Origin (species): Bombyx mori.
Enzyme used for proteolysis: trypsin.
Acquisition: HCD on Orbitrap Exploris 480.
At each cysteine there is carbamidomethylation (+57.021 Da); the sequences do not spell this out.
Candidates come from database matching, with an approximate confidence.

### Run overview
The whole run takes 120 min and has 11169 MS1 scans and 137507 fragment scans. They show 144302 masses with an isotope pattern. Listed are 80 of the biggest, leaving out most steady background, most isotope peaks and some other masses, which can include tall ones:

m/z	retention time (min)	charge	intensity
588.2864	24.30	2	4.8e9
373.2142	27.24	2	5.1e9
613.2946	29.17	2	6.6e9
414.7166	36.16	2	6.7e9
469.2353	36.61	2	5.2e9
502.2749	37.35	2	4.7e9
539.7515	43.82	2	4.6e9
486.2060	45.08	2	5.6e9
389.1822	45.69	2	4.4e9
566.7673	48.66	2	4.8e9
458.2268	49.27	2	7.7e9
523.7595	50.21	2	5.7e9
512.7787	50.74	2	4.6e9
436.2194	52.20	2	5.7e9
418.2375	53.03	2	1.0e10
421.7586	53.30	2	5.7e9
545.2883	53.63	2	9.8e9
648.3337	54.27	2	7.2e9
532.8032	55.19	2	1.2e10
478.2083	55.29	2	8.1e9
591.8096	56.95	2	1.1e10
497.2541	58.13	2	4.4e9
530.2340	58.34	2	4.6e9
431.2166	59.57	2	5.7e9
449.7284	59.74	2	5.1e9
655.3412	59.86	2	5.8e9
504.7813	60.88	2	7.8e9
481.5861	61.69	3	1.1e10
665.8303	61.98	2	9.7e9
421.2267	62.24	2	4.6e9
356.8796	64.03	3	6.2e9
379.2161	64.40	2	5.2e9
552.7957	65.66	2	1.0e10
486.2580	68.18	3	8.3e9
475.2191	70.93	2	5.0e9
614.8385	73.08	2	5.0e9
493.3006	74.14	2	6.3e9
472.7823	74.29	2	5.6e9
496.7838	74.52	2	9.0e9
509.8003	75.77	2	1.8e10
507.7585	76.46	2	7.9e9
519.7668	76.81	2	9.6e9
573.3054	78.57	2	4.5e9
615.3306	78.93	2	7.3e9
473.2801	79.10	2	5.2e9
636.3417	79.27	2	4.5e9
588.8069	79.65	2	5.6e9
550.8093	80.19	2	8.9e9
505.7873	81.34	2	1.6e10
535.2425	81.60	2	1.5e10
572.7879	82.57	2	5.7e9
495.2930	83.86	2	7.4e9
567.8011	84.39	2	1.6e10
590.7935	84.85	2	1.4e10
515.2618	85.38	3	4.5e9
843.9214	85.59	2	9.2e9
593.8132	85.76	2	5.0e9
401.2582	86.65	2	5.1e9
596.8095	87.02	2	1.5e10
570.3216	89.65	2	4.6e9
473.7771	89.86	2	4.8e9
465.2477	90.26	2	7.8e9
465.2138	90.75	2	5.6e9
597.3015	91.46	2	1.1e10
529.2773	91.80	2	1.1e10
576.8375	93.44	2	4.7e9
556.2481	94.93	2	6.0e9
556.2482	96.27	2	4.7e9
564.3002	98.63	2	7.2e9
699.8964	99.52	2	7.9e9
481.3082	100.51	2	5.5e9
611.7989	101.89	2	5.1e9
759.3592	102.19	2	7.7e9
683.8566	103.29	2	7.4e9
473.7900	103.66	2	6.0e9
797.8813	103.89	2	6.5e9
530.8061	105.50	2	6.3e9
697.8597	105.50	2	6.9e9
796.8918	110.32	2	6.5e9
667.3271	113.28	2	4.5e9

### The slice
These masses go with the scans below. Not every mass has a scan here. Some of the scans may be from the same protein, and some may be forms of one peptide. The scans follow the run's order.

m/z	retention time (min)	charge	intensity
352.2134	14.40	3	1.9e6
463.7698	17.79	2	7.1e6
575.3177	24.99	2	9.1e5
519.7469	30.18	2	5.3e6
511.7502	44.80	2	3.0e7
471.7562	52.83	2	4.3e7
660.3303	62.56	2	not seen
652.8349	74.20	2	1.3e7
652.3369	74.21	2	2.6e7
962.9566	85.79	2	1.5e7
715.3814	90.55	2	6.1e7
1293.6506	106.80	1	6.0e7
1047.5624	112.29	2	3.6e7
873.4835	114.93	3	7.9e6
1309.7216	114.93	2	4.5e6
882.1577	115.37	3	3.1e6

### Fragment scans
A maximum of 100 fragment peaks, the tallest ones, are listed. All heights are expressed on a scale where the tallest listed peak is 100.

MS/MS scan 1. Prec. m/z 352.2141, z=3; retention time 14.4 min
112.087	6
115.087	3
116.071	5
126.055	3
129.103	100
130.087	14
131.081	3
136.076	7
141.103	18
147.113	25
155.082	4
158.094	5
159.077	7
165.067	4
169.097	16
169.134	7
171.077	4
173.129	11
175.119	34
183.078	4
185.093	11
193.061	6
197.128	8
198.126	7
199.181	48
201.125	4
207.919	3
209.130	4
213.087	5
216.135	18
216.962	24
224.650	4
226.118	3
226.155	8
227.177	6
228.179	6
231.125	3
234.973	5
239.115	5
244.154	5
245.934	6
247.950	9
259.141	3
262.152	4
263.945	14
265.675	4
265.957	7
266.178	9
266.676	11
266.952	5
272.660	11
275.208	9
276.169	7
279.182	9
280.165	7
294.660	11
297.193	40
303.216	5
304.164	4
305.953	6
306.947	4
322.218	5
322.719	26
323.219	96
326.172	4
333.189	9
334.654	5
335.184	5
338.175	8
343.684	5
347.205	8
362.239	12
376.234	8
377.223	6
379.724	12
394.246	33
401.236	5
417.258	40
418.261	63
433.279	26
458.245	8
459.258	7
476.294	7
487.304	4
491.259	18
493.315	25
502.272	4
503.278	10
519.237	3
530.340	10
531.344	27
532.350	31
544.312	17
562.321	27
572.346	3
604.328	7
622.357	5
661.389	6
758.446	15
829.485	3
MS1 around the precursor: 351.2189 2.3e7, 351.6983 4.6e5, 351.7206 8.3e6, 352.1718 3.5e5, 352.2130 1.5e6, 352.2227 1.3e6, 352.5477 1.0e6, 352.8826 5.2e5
Fragment annotation: 147.113 (y1); 275.208 (y2); 362.239 (y3); 433.279 (y4); 562.321 (y5); 661.389 (y6); 758.446 (y7); 379.724 (y7(2+)); 829.485 (y8); 226.155 (b2); 297.193 (b3); 394.246 (b4); 493.315 (b5); 622.357 (b6); 347.205 (b7(2+)); 129.103 (y1-H2O); 130.087 (y1-NH3); 544.312 (y5-H2O); 272.660 (y5-H2O(2+)); 209.130 (b2-NH3); 279.182 (b3-H2O); 280.165 (b3-NH3); 376.234 (b4-H2O); 377.223 (b4-NH3); 476.294 (b5-NH3); 326.172 (int(PVE))
Proposed peptide: KPAPVEASKK [secure, 99%]
Source protein: Metallothionein (A0A7M1IL42)

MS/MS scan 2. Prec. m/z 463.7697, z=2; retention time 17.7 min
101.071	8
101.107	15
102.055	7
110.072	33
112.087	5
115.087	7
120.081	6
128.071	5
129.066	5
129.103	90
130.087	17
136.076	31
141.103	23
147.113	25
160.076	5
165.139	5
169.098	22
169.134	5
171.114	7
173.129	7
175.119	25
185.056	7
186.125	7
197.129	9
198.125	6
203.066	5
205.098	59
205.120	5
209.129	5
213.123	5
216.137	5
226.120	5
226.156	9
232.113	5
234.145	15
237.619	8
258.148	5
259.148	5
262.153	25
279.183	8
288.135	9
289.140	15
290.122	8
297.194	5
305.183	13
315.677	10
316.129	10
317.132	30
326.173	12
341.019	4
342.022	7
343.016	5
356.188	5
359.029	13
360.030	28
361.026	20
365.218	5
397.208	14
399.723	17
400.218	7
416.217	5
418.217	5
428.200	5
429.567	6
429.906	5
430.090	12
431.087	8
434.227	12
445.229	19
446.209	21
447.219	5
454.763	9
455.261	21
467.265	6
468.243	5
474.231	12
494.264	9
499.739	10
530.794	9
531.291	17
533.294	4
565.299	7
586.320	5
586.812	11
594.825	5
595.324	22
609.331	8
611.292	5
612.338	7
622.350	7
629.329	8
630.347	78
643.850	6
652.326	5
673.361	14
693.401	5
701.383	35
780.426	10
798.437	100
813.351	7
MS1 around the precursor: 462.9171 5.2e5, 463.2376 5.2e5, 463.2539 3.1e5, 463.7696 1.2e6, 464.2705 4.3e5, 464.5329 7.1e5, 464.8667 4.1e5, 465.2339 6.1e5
Against scan 1, the neutral mass is about 128.10 Da lighter. Shared peaks include that scan's b2, b3 and y1. Moved by the same mass: that scan's y3 to 234.145 (y2 here), y4 to 305.183 (y3 here), y5 to 434.227 (y4 here), y6 to 533.294 (y5 here), y7 to 630.347 (y6 here).
Fragment annotation: 147.113 (y1); 234.145 (y2); 305.183 (y3); 434.227 (y4); 533.294 (y5); 630.347 (y6); 315.677 (y6(2+)); 701.383 (y7); 798.437 (y8); 399.723 (y8(2+)); 226.156 (b2); 297.194 (b3); 693.401 (b7); 780.426 (b8); 129.103 (y1-H2O); 130.087 (y1-NH3); 216.137 (y2-H2O); 416.217 (y4-H2O); 258.148 (y5-H2O(2+)); 612.338 (y6-H2O); 209.129 (b2-NH3); 279.183 (b3-H2O); 101.107 (a1); 454.763 (prec-H2O(2+)); 455.261 (prec-NH3(2+)); 326.173 (int(PVE)); 365.218 (int(PAPV)); 397.208 (int(APVE)); 494.264 (int(PAPVE)); 565.299 (int(PAPVEA)); 102.055 (imm E)
Proposed peptide: KPAPVEASK [secure, 99%]
Source protein: Metallothionein (A0A7M1IL42)

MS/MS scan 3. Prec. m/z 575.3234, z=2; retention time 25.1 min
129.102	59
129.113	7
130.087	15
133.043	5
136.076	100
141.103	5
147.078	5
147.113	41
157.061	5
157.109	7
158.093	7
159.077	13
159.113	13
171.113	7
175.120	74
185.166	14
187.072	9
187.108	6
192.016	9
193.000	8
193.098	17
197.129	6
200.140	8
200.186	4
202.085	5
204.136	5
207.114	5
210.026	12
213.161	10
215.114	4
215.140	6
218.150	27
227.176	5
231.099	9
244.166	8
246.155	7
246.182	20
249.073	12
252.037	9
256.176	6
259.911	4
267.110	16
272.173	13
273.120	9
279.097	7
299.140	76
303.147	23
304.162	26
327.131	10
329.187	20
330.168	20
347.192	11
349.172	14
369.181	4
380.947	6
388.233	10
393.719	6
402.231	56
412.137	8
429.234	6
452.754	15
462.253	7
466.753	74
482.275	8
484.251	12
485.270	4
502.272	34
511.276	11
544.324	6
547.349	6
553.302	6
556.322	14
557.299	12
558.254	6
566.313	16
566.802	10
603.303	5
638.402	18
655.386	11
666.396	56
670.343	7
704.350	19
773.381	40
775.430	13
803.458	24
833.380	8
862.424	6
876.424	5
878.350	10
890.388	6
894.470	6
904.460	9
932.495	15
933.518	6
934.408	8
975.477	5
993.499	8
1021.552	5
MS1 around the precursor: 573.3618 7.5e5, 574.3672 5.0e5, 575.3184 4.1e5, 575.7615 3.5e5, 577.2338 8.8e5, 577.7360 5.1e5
Fragment annotation: 147.113 (y1); 218.150 (y2); 347.192 (y3); 484.251 (y4); 894.470 (y8); 256.176 (b2); 482.275 (b4); 553.302 (b5); 666.396 (b6); 803.458 (b7); 402.231 (b7(2+)); 932.495 (b8); 466.753 (b8(2+)); 502.272 (b9(2+)); 129.102 (y1-H2O); 130.087 (y1-NH3); 200.140 (y2-H2O); 329.187 (y3-H2O); 330.168 (y3-NH3); 393.719 (b7-NH3(2+)); 129.113 (a1); 638.402 (a6); 566.313 (prec-H2O(2+)); 566.802 (prec-NH3(2+))
Proposed peptide: RVPEAIHEAK [secure, 99%]
Source protein: Glyoxylate reductase/hydroxypyruvate reductase (733128, Q1HPN4)

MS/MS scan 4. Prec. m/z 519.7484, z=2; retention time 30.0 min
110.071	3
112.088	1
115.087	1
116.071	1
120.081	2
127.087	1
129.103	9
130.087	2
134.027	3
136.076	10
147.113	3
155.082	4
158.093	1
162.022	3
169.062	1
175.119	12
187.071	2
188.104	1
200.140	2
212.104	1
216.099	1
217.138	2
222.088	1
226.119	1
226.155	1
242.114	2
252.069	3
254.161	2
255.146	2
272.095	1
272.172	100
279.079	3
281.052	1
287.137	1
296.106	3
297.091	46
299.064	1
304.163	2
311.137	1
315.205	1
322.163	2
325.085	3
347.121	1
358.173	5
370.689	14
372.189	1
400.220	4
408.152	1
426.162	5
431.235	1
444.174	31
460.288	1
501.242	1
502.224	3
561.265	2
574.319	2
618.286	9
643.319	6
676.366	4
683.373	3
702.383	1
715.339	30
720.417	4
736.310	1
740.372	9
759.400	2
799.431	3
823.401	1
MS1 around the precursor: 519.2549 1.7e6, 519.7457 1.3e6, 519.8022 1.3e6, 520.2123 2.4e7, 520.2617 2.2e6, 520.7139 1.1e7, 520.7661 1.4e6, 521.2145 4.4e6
Fragment annotation: 175.119 (y1); 460.288 (y4); 676.366 (y6); 823.401 (y7); 216.099 (b2); 158.093 (y1-NH3); 759.400 (y7-CH4SO); 188.104 (a2); 112.088 (imm R-NH3)
Proposed peptide: NTM[Oxidation]SELTAR [probable, 90%]
Source protein: Glyoxylate reductase/hydroxypyruvate reductase (733128, Q1HPN4)

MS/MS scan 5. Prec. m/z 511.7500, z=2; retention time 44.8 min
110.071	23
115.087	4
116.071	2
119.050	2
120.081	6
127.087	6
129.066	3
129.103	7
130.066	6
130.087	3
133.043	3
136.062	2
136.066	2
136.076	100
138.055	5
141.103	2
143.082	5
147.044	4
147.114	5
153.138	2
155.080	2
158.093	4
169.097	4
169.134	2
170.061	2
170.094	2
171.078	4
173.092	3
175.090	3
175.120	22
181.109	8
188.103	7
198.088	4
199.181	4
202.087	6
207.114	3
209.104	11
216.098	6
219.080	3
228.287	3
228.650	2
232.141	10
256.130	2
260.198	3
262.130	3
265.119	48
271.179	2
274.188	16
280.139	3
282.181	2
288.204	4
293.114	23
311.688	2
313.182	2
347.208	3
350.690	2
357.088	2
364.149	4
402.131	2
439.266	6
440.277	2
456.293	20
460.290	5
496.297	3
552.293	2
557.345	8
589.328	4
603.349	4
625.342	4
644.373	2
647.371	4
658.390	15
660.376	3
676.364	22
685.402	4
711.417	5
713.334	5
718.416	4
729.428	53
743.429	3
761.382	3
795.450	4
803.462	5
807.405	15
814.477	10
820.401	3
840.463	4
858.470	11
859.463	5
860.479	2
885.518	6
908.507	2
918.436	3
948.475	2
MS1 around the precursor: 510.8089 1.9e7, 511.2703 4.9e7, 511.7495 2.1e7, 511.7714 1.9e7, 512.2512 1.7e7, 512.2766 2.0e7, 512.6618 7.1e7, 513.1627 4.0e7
Compared with scan 4, this peptide measures about 16.00 Da lighter. The peaks in common include that scan's b2, y1, y4 and y6. Shifted by that mass: scan 4's y7 to 807.405.
Fragment annotation: 175.120 (y1); 347.208 (y3); 460.290 (y4); 589.328 (y5); 676.364 (y6); 807.405 (y7); 216.098 (b2); 158.093 (y1-NH3); 198.088 (b2-H2O); 188.103 (a2)
Proposed peptide: NTMSELTAR [probable, 90%]
Source protein: Glyoxylate reductase/hydroxypyruvate reductase (733128, Q1HPN4)

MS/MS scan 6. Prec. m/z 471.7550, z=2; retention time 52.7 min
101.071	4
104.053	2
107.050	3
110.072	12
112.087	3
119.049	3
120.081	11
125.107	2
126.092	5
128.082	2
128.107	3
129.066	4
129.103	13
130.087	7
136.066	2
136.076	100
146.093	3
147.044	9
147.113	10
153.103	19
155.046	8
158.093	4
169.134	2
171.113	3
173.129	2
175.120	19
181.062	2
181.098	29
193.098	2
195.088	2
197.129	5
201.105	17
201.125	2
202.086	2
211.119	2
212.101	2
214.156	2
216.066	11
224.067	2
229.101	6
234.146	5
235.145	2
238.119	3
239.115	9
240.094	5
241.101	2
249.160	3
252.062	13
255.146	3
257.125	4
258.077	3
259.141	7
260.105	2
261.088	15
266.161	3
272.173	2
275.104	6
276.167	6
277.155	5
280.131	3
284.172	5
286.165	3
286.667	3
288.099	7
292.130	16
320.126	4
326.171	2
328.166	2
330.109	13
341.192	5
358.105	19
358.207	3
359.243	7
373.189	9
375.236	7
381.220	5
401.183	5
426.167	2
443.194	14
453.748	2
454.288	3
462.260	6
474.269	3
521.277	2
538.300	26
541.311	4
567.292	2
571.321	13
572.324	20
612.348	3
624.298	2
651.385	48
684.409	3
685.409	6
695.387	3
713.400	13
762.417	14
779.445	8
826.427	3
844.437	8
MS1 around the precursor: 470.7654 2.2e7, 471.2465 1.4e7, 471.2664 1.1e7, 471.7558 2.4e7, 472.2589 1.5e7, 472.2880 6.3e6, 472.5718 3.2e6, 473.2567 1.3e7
Fragment annotation: 175.120 (y1); 276.167 (y2); 375.236 (y3); 538.300 (y4); 651.385 (y5); 779.445 (y6); 292.130 (b2); 158.093 (y1-NH3); 259.141 (y2-NH3); 358.207 (y3-NH3); 521.277 (y4-NH3); 762.417 (y6-NH3); 381.220 (y6-H2O(2+)); 275.104 (b2-NH3); 101.071 (imm Q); 112.087 (imm R-NH3); 136.076 (imm Y)
Proposed peptide: YQIYVTR [secure, 99%]
Source protein: Glyoxylate reductase/hydroxypyruvate reductase (733128, Q1HPN4)
Probable second peptide in the scan: QQIPDLAR/2 at m/z 470.77, with 257.125 (b2); 359.243 (y3); 474.269 (y4); 571.321 (y5); 684.409 (y6)

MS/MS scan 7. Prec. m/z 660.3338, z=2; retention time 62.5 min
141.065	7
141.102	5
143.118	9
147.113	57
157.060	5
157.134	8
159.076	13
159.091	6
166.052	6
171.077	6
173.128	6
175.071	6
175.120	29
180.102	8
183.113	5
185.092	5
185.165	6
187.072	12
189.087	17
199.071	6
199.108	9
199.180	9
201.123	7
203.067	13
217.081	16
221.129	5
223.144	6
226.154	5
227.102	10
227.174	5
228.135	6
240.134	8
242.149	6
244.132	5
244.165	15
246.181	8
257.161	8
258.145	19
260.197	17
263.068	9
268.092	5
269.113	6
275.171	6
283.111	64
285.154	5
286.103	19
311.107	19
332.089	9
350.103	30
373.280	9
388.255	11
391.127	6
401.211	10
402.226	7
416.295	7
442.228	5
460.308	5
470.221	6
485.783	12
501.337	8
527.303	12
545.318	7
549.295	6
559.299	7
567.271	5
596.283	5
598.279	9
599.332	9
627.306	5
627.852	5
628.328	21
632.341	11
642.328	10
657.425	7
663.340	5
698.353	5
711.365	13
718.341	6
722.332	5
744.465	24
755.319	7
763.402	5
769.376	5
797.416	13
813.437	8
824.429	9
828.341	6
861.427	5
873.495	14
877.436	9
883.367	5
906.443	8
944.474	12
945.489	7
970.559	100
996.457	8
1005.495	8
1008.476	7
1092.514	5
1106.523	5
Fragment annotation: 147.113 (y1); 260.197 (y2); 373.280 (y3); 501.337 (y4); 657.425 (y6); 744.465 (y7); 873.495 (y8); 970.559 (y9); 485.783 (y9(2+)); 559.299 (y10(2+)); 203.067 (b2); 350.103 (b3); 527.303 (y10-CH4SO(2+)); 286.103 (b3-CH4SO); 332.089 (b3-H2O); 755.319 (b8-CH4SO); 996.457 (b10-CH4SO); 175.071 (a2); 628.328 (prec-CH4SO(2+)); 244.132 (int(SGV)); 285.154 (int(GVQ)); 470.221 (int(PESGV)); 598.279 (int(PESGVQ))
Proposed peptide: SDM[Oxidation]PESGVQLLK [probable, 90%]
Source protein: Glyoxylate reductase/hydroxypyruvate reductase (733128, Q1HPN4)

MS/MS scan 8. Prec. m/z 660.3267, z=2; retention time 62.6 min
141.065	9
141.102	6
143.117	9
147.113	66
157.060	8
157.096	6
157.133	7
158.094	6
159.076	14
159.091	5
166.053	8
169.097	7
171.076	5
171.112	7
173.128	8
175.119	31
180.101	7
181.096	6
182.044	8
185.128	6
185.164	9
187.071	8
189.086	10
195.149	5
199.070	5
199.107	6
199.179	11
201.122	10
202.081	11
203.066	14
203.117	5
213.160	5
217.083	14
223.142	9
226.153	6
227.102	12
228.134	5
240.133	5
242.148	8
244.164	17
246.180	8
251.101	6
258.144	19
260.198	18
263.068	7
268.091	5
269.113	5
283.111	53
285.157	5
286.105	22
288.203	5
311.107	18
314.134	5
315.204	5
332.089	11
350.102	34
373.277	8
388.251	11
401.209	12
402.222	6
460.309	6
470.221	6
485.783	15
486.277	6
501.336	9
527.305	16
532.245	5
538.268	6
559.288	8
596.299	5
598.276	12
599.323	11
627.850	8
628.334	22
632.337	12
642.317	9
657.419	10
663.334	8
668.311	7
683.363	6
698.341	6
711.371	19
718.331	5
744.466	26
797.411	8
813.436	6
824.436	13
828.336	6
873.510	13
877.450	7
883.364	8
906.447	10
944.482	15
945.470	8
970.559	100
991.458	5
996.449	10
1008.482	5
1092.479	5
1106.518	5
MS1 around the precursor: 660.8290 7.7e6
Same precursor as scan 7 and at about the same time. The peaks in common include scan 7's y1, y2, y3, y4, y7, y8, y9 and y9(2+).
Fragment annotation: 147.113 (y1); 260.198 (y2); 373.277 (y3); 501.336 (y4); 744.466 (y7); 873.510 (y8); 970.559 (y9); 485.783 (y9(2+)); 203.066 (b2); 350.102 (b3); 286.105 (b3-CH4SO); 332.089 (b3-H2O); 628.334 (prec-CH4SO(2+)); 285.157 (int(GVQ)); 314.134 (int(PES))
Proposed peptide: SDM[Oxidation]PESGVQLLK [probable, 90%]
Source protein: Glyoxylate reductase/hydroxypyruvate reductase (733128, Q1HPN4)

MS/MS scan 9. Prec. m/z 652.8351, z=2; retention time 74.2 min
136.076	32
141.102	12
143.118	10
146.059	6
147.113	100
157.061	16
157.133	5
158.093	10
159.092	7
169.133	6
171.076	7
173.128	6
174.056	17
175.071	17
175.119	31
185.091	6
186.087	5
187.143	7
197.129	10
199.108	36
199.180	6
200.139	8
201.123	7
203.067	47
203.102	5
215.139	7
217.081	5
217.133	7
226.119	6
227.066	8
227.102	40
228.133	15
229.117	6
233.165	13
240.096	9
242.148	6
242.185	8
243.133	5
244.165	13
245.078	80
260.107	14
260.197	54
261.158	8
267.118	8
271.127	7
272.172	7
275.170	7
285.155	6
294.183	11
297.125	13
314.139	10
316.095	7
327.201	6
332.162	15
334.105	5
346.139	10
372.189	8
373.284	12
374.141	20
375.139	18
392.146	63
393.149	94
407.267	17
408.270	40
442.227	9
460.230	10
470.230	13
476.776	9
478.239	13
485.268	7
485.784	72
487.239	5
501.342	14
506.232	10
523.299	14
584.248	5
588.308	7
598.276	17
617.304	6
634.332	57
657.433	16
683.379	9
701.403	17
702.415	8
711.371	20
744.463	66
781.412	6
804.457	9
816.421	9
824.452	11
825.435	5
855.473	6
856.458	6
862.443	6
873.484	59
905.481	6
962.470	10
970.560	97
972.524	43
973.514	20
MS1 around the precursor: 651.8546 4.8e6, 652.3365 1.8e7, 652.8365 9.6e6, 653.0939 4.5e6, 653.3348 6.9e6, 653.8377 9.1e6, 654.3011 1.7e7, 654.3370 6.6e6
Fragment annotation: 147.113 (y1); 260.197 (y2); 373.284 (y3); 501.342 (y4); 657.433 (y6); 744.463 (y7); 970.560 (y9); 485.784 (y9(2+)); 203.067 (b2); 334.105 (b3); 242.185 (y2-H2O); 476.776 (y9-H2O(2+)); 316.095 (b3-H2O); 175.071 (a2); 285.155 (int(GVQ)); 372.189 (int(SGVQ)); 470.230 (int(PESGV))
Proposed peptide: SDMPESGVQLLK via the M+1 peak [secure, 99%]
Source protein: Glyoxylate reductase/hydroxypyruvate reductase (733128, Q1HPN4)

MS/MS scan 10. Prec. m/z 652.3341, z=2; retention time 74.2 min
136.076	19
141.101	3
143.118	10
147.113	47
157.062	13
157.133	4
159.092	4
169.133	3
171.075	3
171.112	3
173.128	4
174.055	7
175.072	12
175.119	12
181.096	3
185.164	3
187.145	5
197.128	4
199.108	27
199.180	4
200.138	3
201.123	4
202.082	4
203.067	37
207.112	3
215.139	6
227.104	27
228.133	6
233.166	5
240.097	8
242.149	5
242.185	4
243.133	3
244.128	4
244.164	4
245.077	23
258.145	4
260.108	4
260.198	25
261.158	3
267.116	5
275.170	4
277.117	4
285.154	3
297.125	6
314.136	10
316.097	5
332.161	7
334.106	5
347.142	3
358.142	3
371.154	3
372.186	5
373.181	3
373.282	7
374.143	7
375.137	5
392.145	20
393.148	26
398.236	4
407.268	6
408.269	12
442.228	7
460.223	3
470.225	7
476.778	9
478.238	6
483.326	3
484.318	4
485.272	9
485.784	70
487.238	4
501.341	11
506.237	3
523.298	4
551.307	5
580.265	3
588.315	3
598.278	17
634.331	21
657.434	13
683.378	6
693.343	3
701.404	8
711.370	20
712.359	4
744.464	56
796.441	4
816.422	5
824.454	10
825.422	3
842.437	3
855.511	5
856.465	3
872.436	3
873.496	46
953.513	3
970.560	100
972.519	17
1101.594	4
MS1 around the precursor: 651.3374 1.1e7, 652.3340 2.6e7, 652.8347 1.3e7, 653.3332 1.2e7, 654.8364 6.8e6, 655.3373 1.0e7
Compared with scan 8, the neutral mass is about 15.99 Da lighter. Recurring here: that scan's b2, y1, y2, y3, y4, y7, y9 and y9(2+).
Fragment annotation: 147.113 (y1); 260.198 (y2); 373.282 (y3); 501.341 (y4); 657.434 (y6); 744.464 (y7); 970.560 (y9); 485.784 (y9(2+)); 1101.594 (y10); 551.307 (y10(2+)); 203.067 (b2); 334.106 (b3); 242.185 (y2-H2O); 484.318 (y4-NH3); 476.778 (y9-H2O(2+)); 316.097 (b3-H2O); 175.072 (a2); 199.108 (int(PE-CO)); 200.138 (int(VQ-CO)); 227.104 (int(PE)); 228.133 (int(VQ)); 242.149 (int(QL)); 244.128 (int(SGV)); 314.136 (int(PES)); 358.142 (int(MPE)); 371.154 (int(PESG)); 372.186 (int(SGVQ)); 470.225 (int(PESGV))
Proposed peptide: SDMPESGVQLLK [secure, 99%]
Source protein: Glyoxylate reductase/hydroxypyruvate reductase (733128, Q1HPN4)

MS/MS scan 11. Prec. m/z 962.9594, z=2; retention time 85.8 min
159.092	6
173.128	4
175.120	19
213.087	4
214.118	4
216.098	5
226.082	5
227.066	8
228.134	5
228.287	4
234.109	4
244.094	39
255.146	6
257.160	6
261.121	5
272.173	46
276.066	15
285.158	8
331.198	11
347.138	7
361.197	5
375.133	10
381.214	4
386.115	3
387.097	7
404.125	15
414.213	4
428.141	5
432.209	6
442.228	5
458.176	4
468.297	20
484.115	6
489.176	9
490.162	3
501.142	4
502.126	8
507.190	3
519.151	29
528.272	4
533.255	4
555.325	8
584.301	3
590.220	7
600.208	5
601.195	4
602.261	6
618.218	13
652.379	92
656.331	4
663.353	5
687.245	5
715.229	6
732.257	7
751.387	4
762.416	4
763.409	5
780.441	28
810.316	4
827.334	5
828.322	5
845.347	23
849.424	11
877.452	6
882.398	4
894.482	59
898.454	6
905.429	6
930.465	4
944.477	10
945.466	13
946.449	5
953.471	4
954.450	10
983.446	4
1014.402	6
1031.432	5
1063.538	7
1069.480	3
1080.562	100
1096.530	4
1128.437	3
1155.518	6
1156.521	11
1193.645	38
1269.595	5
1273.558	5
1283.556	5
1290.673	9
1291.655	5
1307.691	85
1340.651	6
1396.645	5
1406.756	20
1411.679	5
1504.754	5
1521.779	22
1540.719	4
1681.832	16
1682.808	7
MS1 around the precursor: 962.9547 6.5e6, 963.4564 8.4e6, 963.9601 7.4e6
Fragment annotation: 175.120 (y1); 272.173 (y2); 468.297 (y4); 555.325 (y5); 652.379 (y6); 780.441 (y7); 894.482 (y8); 1080.562 (y9); 1193.645 (y10); 1307.691 (y11); 1406.756 (y12); 1521.779 (y13); 1681.832 (y14); 244.094 (b2); 404.125 (b3); 519.151 (b4); 618.218 (b5); 732.257 (b6); 845.347 (b7); 1031.432 (b8); 255.146 (y2-NH3); 763.409 (y7-NH3); 877.452 (y8-NH3); 1063.538 (y9-NH3); 1290.673 (y11-NH3); 1504.754 (y13-NH3); 226.082 (b2-H2O); 227.066 (b2-NH3); 386.115 (b3-H2O); 387.097 (b3-NH3); 501.142 (b4-H2O); 502.126 (b4-NH3); 600.208 (b5-H2O); 601.195 (b5-NH3); 715.229 (b6-NH3); 827.334 (b7-H2O); 828.322 (b7-NH3); 1014.402 (b8-NH3); 1128.437 (b9-NH3); 216.098 (a2); 954.450 (prec-NH3(2+)); 214.118 (int(VN)); 228.134 (int(NL)); 276.066 (int(CD)); 375.133 (int(CDV)); 381.214 (int(PSPV)); 414.213 (int(NLW)); 442.228 (int(DVNL)); 489.176 (int(CDVN)); 159.092 (imm W)
Proposed peptide: DQCDVNLWNQPSPVPR [probable, 90%]
Source protein: Glyoxylate reductase/hydroxypyruvate reductase (733128, Q1HPN4)
Probable second peptide in the scan: AGGVVEAAISYTGDVSDPSK/2 at m/z 961.97, with 285.158 (b4); 331.198 (y3); 533.255 (y5); 584.301 (b7); 905.429 (y9); 1155.518 (y11)

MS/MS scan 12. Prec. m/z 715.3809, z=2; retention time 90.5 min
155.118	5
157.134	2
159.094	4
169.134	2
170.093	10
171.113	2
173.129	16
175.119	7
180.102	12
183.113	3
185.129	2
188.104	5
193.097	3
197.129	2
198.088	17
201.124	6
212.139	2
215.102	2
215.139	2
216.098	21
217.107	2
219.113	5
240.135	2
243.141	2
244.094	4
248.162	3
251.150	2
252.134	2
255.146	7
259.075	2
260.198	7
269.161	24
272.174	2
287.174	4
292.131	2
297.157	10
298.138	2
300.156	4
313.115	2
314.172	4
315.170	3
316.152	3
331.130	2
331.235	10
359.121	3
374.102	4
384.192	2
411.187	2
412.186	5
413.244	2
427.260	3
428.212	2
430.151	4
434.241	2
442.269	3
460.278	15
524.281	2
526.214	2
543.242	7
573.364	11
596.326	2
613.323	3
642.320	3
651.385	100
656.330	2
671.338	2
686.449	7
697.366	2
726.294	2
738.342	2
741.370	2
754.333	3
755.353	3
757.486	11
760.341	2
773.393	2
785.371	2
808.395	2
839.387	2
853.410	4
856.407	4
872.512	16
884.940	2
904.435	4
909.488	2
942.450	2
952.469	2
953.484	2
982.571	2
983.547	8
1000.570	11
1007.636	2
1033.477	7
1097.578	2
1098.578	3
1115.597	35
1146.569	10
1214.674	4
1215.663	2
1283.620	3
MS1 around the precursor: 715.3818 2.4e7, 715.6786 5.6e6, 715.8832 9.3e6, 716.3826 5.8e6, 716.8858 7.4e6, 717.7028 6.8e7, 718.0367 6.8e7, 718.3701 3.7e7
Fragment annotation: 260.198 (y2); 331.235 (y3); 460.278 (y4); 573.364 (y5); 686.449 (y6); 757.486 (y7); 872.512 (y8); 1000.570 (y9); 1115.597 (y10); 1214.674 (y11); 216.098 (b3); 315.170 (b4); 442.269 (y4-H2O); 983.547 (y9-NH3); 1097.578 (y10-H2O); 1098.578 (y10-NH3); 198.088 (b3-H2O); 297.157 (b4-H2O); 412.186 (b5-H2O); 839.387 (b9-H2O); 952.469 (b10-H2O); 188.104 (a3); 287.174 (a4); 300.156 (int(DAL)); 314.172 (int(IEA)); 316.152 (int(TVD)); 359.121 (int(DQD)); 413.244 (int(DALI)); 428.212 (int(QDAL))
Proposed peptide: GGTVDQDALIEALK [secure, 99%]
Source protein: Glyoxylate reductase/hydroxypyruvate reductase (733128, Q1HPN4)

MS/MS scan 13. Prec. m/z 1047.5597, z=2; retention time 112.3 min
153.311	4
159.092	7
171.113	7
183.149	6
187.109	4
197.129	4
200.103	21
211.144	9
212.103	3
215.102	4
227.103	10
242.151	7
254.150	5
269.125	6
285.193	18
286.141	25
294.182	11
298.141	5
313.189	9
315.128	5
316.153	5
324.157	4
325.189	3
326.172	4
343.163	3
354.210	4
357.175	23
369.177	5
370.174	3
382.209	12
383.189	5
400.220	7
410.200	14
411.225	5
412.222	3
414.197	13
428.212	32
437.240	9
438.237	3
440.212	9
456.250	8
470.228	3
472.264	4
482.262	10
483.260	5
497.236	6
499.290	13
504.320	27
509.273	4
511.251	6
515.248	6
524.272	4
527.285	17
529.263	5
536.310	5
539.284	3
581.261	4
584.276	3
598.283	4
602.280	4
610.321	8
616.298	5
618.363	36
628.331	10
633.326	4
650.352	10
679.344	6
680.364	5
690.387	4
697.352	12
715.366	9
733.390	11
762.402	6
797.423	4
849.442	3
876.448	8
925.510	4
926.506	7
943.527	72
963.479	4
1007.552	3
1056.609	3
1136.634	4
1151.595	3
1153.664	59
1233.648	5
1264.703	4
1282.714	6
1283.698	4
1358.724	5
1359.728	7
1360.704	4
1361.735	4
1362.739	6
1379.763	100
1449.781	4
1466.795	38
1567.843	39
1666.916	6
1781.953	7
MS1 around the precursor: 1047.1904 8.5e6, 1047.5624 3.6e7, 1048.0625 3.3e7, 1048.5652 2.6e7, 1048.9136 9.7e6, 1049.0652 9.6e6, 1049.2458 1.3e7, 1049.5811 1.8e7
Fragment annotation: 294.182 (y2); 504.320 (y4); 618.363 (y5); 733.390 (y6); 943.527 (y8); 1056.609 (y9); 1153.664 (y10); 1282.714 (y11); 1379.763 (y12); 690.387 (y12(2+)); 1466.795 (y13); 1567.843 (y14); 1666.916 (y15); 1781.953 (y16); 200.103 (b3); 313.189 (b4); 428.212 (b5); 527.285 (b6); 628.331 (b7); 715.366 (b8); 1151.595 (b12); 1361.735 (b14); 925.510 (y8-H2O); 926.506 (y8-NH3); 1136.634 (y10-NH3); 1264.703 (y11-H2O); 1362.739 (y12-NH3); 1449.781 (y13-NH3); 410.200 (b5-H2O); 509.273 (b6-H2O); 610.321 (b7-H2O); 697.352 (b8-H2O); 285.193 (a4); 400.220 (a5); 499.290 (a6); 171.113 (int(GL)); 183.149 (int(PL-CO)); 187.109 (int(DV-CO)); 211.144 (int(PL)); 212.103 (int(NP)); 215.102 (int(DV)); 227.103 (int(PE)); 242.151 (int(AGL)); 286.141 (int(GLD)); 298.141 (int(DVT-H2O)); 316.153 (int(DVT)); 324.157 (int(PEP)); 325.189 (int(NPL)); 326.172 (int(PLD)); 343.163 (int(LDN)); 357.175 (int(AGLD)); 437.240 (int(PEPL)); 440.212 (int(PLDN)); 536.310 (int(PLPLD)); 650.352 (int(PLPLDN))
Proposed peptide: AAGLDVTSPEPLPLDNPLFK [secure, 99%]
Source protein: Glyoxylate reductase/hydroxypyruvate reductase (733128, Q1HPN4)

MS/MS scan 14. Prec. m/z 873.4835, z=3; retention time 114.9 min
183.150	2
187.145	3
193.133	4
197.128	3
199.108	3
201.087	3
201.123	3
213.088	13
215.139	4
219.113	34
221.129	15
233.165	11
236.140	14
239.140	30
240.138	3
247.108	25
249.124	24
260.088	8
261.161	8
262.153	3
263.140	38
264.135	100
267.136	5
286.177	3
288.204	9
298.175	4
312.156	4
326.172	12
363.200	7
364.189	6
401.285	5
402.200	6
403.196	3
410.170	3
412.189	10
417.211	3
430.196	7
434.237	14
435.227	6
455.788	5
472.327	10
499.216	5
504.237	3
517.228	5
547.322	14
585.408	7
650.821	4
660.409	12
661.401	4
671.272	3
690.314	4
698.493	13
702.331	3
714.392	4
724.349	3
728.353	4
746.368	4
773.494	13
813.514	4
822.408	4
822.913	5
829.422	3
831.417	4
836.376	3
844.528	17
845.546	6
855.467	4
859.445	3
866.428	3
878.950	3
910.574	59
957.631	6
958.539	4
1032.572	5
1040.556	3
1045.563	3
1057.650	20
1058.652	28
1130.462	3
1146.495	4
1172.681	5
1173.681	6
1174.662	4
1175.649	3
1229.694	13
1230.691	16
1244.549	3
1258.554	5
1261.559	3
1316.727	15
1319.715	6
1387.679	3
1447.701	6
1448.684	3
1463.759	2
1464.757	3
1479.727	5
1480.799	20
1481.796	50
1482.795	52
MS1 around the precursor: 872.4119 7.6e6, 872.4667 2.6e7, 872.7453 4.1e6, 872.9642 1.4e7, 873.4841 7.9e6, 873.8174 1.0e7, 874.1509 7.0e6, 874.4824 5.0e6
Fragment annotation: 262.153 (y2); 363.200 (y3); 434.237 (y4); 547.322 (y5); 660.409 (y6); 773.494 (y7); 844.528 (y8); 1058.652 (y10); 435.227 (b4); 746.368 (b7); 1447.701 (b14); 417.211 (b4-H2O)
Proposed peptide: IGYTPDVLTDATAELTLALLLATSR [probable, 90%]
Source protein: Glyoxylate reductase/hydroxypyruvate reductase (733128, Q1HPN4)

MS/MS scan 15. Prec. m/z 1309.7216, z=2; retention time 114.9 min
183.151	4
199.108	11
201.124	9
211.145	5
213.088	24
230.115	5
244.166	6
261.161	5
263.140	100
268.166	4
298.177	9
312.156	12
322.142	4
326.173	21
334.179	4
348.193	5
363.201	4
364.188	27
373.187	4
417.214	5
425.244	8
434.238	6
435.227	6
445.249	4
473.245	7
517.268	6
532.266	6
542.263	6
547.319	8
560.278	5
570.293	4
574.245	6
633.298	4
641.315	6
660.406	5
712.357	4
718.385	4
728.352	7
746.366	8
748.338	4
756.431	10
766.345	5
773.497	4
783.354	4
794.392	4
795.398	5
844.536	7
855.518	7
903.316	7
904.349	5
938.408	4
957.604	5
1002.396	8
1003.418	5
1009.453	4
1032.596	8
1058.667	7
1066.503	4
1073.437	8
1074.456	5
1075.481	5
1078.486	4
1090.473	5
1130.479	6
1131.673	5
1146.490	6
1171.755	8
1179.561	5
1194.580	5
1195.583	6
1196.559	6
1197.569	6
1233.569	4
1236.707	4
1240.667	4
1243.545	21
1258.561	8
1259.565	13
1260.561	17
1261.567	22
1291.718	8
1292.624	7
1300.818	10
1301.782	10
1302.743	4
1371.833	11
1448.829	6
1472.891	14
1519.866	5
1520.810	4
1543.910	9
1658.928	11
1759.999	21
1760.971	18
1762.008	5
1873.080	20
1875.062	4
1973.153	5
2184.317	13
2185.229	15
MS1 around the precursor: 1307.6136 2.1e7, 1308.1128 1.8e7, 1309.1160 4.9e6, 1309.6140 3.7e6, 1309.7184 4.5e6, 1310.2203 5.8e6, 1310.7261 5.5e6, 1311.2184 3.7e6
Same neutral mass as scan 14, at another charge and at about the same time. Shared peaks include that scan's b7, y3, y4, y5, y6, y7, y8 and y10.
Fragment annotation: 363.201 (y3); 434.238 (y4); 547.319 (y5); 660.406 (y6); 773.497 (y7); 844.536 (y8); 957.604 (y9); 1058.667 (y10); 1171.755 (y11); 1300.818 (y12); 1371.833 (y13); 1472.891 (y14); 1543.910 (y15); 1658.928 (y16); 1759.999 (y17); 1873.080 (y18); 334.179 (b3); 435.227 (b4); 532.266 (b5); 746.366 (b7); 2185.229 (b21); 417.214 (b4-H2O); 728.352 (b7-H2O); 718.385 (a7); 312.156 (int(PDV)); 322.142 (int(GYT)); 425.244 (int(PDVL)); 641.315 (int(PDVLTD))
Proposed peptide: IGYTPDVLTDATAELTLALLLATSR [secure, 99%]
Source protein: Glyoxylate reductase/hydroxypyruvate reductase (733128, Q1HPN4)

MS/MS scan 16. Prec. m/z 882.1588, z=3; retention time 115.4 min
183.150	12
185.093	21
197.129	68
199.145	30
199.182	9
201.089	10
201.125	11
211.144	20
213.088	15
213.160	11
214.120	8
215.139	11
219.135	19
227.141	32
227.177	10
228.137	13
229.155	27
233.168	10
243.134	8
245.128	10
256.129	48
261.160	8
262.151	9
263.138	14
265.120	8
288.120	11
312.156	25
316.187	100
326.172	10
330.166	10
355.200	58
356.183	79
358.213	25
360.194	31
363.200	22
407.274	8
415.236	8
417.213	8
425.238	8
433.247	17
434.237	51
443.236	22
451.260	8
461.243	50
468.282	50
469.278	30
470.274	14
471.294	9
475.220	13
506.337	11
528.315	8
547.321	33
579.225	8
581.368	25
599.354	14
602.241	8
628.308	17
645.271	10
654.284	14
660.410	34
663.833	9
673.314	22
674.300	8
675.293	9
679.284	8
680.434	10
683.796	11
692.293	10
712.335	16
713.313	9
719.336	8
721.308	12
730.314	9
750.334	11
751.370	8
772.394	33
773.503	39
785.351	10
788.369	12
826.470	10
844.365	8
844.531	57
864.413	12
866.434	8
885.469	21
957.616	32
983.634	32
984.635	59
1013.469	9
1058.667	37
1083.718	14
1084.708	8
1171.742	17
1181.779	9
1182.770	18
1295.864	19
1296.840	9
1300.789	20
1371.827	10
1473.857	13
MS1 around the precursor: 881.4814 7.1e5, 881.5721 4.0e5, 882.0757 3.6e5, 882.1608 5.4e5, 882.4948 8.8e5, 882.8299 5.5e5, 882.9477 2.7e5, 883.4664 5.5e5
Compared with scan 14, this peptide measures about 26.03 Da heavier. The peaks in common include scan 14's y2, y3, y4, y5, y6, y7, y8 and y10. Shifted by that mass: that scan's b4 to 461.243, b7 to 772.394.
Fragment annotation: 262.151 (y2); 363.200 (y3); 434.237 (y4); 547.321 (y5); 660.410 (y6); 773.503 (y7); 844.531 (y8); 957.616 (y9); 1058.667 (y10); 1171.742 (y11); 1300.789 (y12); 1371.827 (y13); 197.129 (b2); 360.194 (b3); 461.243 (b4); 673.314 (b6); 772.394 (b7); 885.469 (b8); 245.128 (y2-NH3); 417.213 (y4-NH3); 443.236 (b4-H2O); 433.247 (a4); 288.120 (int(TDA)); 312.156 (int(PDV)); 330.166 (int(LTD))
Proposed peptide: [Delta:H(2)C(2)]-IGYTPDVLTDATAELTLALLLATSR [probable, 90%]
Source protein: Glyoxylate reductase/hydroxypyruvate reductase (733128, Q1HPN4)

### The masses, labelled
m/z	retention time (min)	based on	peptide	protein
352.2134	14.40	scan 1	KPAPVEASKK	Metallothionein (A0A7M1IL42)
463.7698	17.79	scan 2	KPAPVEASK	Metallothionein (A0A7M1IL42)
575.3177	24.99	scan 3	RVPEAIHEAK	Glyoxylate reductase/hydroxypyruvate reductase (Q1HPN4)
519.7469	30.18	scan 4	NTM[Oxidation]SELTAR	Glyoxylate reductase/hydroxypyruvate reductase (Q1HPN4)
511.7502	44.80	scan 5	NTMSELTAR	Glyoxylate reductase/hydroxypyruvate reductase (Q1HPN4)
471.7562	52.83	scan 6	YQIYVTR	Glyoxylate reductase/hydroxypyruvate reductase (Q1HPN4)
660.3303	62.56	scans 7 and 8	SDM[Oxidation]PESGVQLLK	Glyoxylate reductase/hydroxypyruvate reductase (Q1HPN4)
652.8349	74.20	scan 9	SDMPESGVQLLK via the M+1 peak	Glyoxylate reductase/hydroxypyruvate reductase (Q1HPN4)
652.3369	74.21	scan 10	SDMPESGVQLLK	Glyoxylate reductase/hydroxypyruvate reductase (Q1HPN4)
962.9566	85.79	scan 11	DQCDVNLWNQPSPVPR	Glyoxylate reductase/hydroxypyruvate reductase (Q1HPN4)
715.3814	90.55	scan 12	GGTVDQDALIEALK	Glyoxylate reductase/hydroxypyruvate reductase (Q1HPN4)
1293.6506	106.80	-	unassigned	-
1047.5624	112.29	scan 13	AAGLDVTSPEPLPLDNPLFK	Glyoxylate reductase/hydroxypyruvate reductase (Q1HPN4)
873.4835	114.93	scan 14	IGYTPDVLTDATAELTLALLLATSR	Glyoxylate reductase/hydroxypyruvate reductase (Q1HPN4)
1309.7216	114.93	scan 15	IGYTPDVLTDATAELTLALLLATSR	Glyoxylate reductase/hydroxypyruvate reductase (Q1HPN4)
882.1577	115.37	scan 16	[Delta:H(2)C(2)]-IGYTPDVLTDATAELTLALLLATSR	Glyoxylate reductase/hydroxypyruvate reductase (Q1HPN4)

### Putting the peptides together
- Scans 1 and 2: 2 peptides of Metallothionein (A0A7M1IL42). These scans cover residues 33-42 of its 46 residues.
- Scans 3, 4, 5, 6, 7, 8, 9, 10, 11, 12, 13, 14, 15 and 16: 8 peptides of Glyoxylate reductase/hydroxypyruvate reductase (733128, Q1HPN4). These scans cover residues 30-64, 122-156, 267-280, 286-305 and 324-332 of its 348 residues.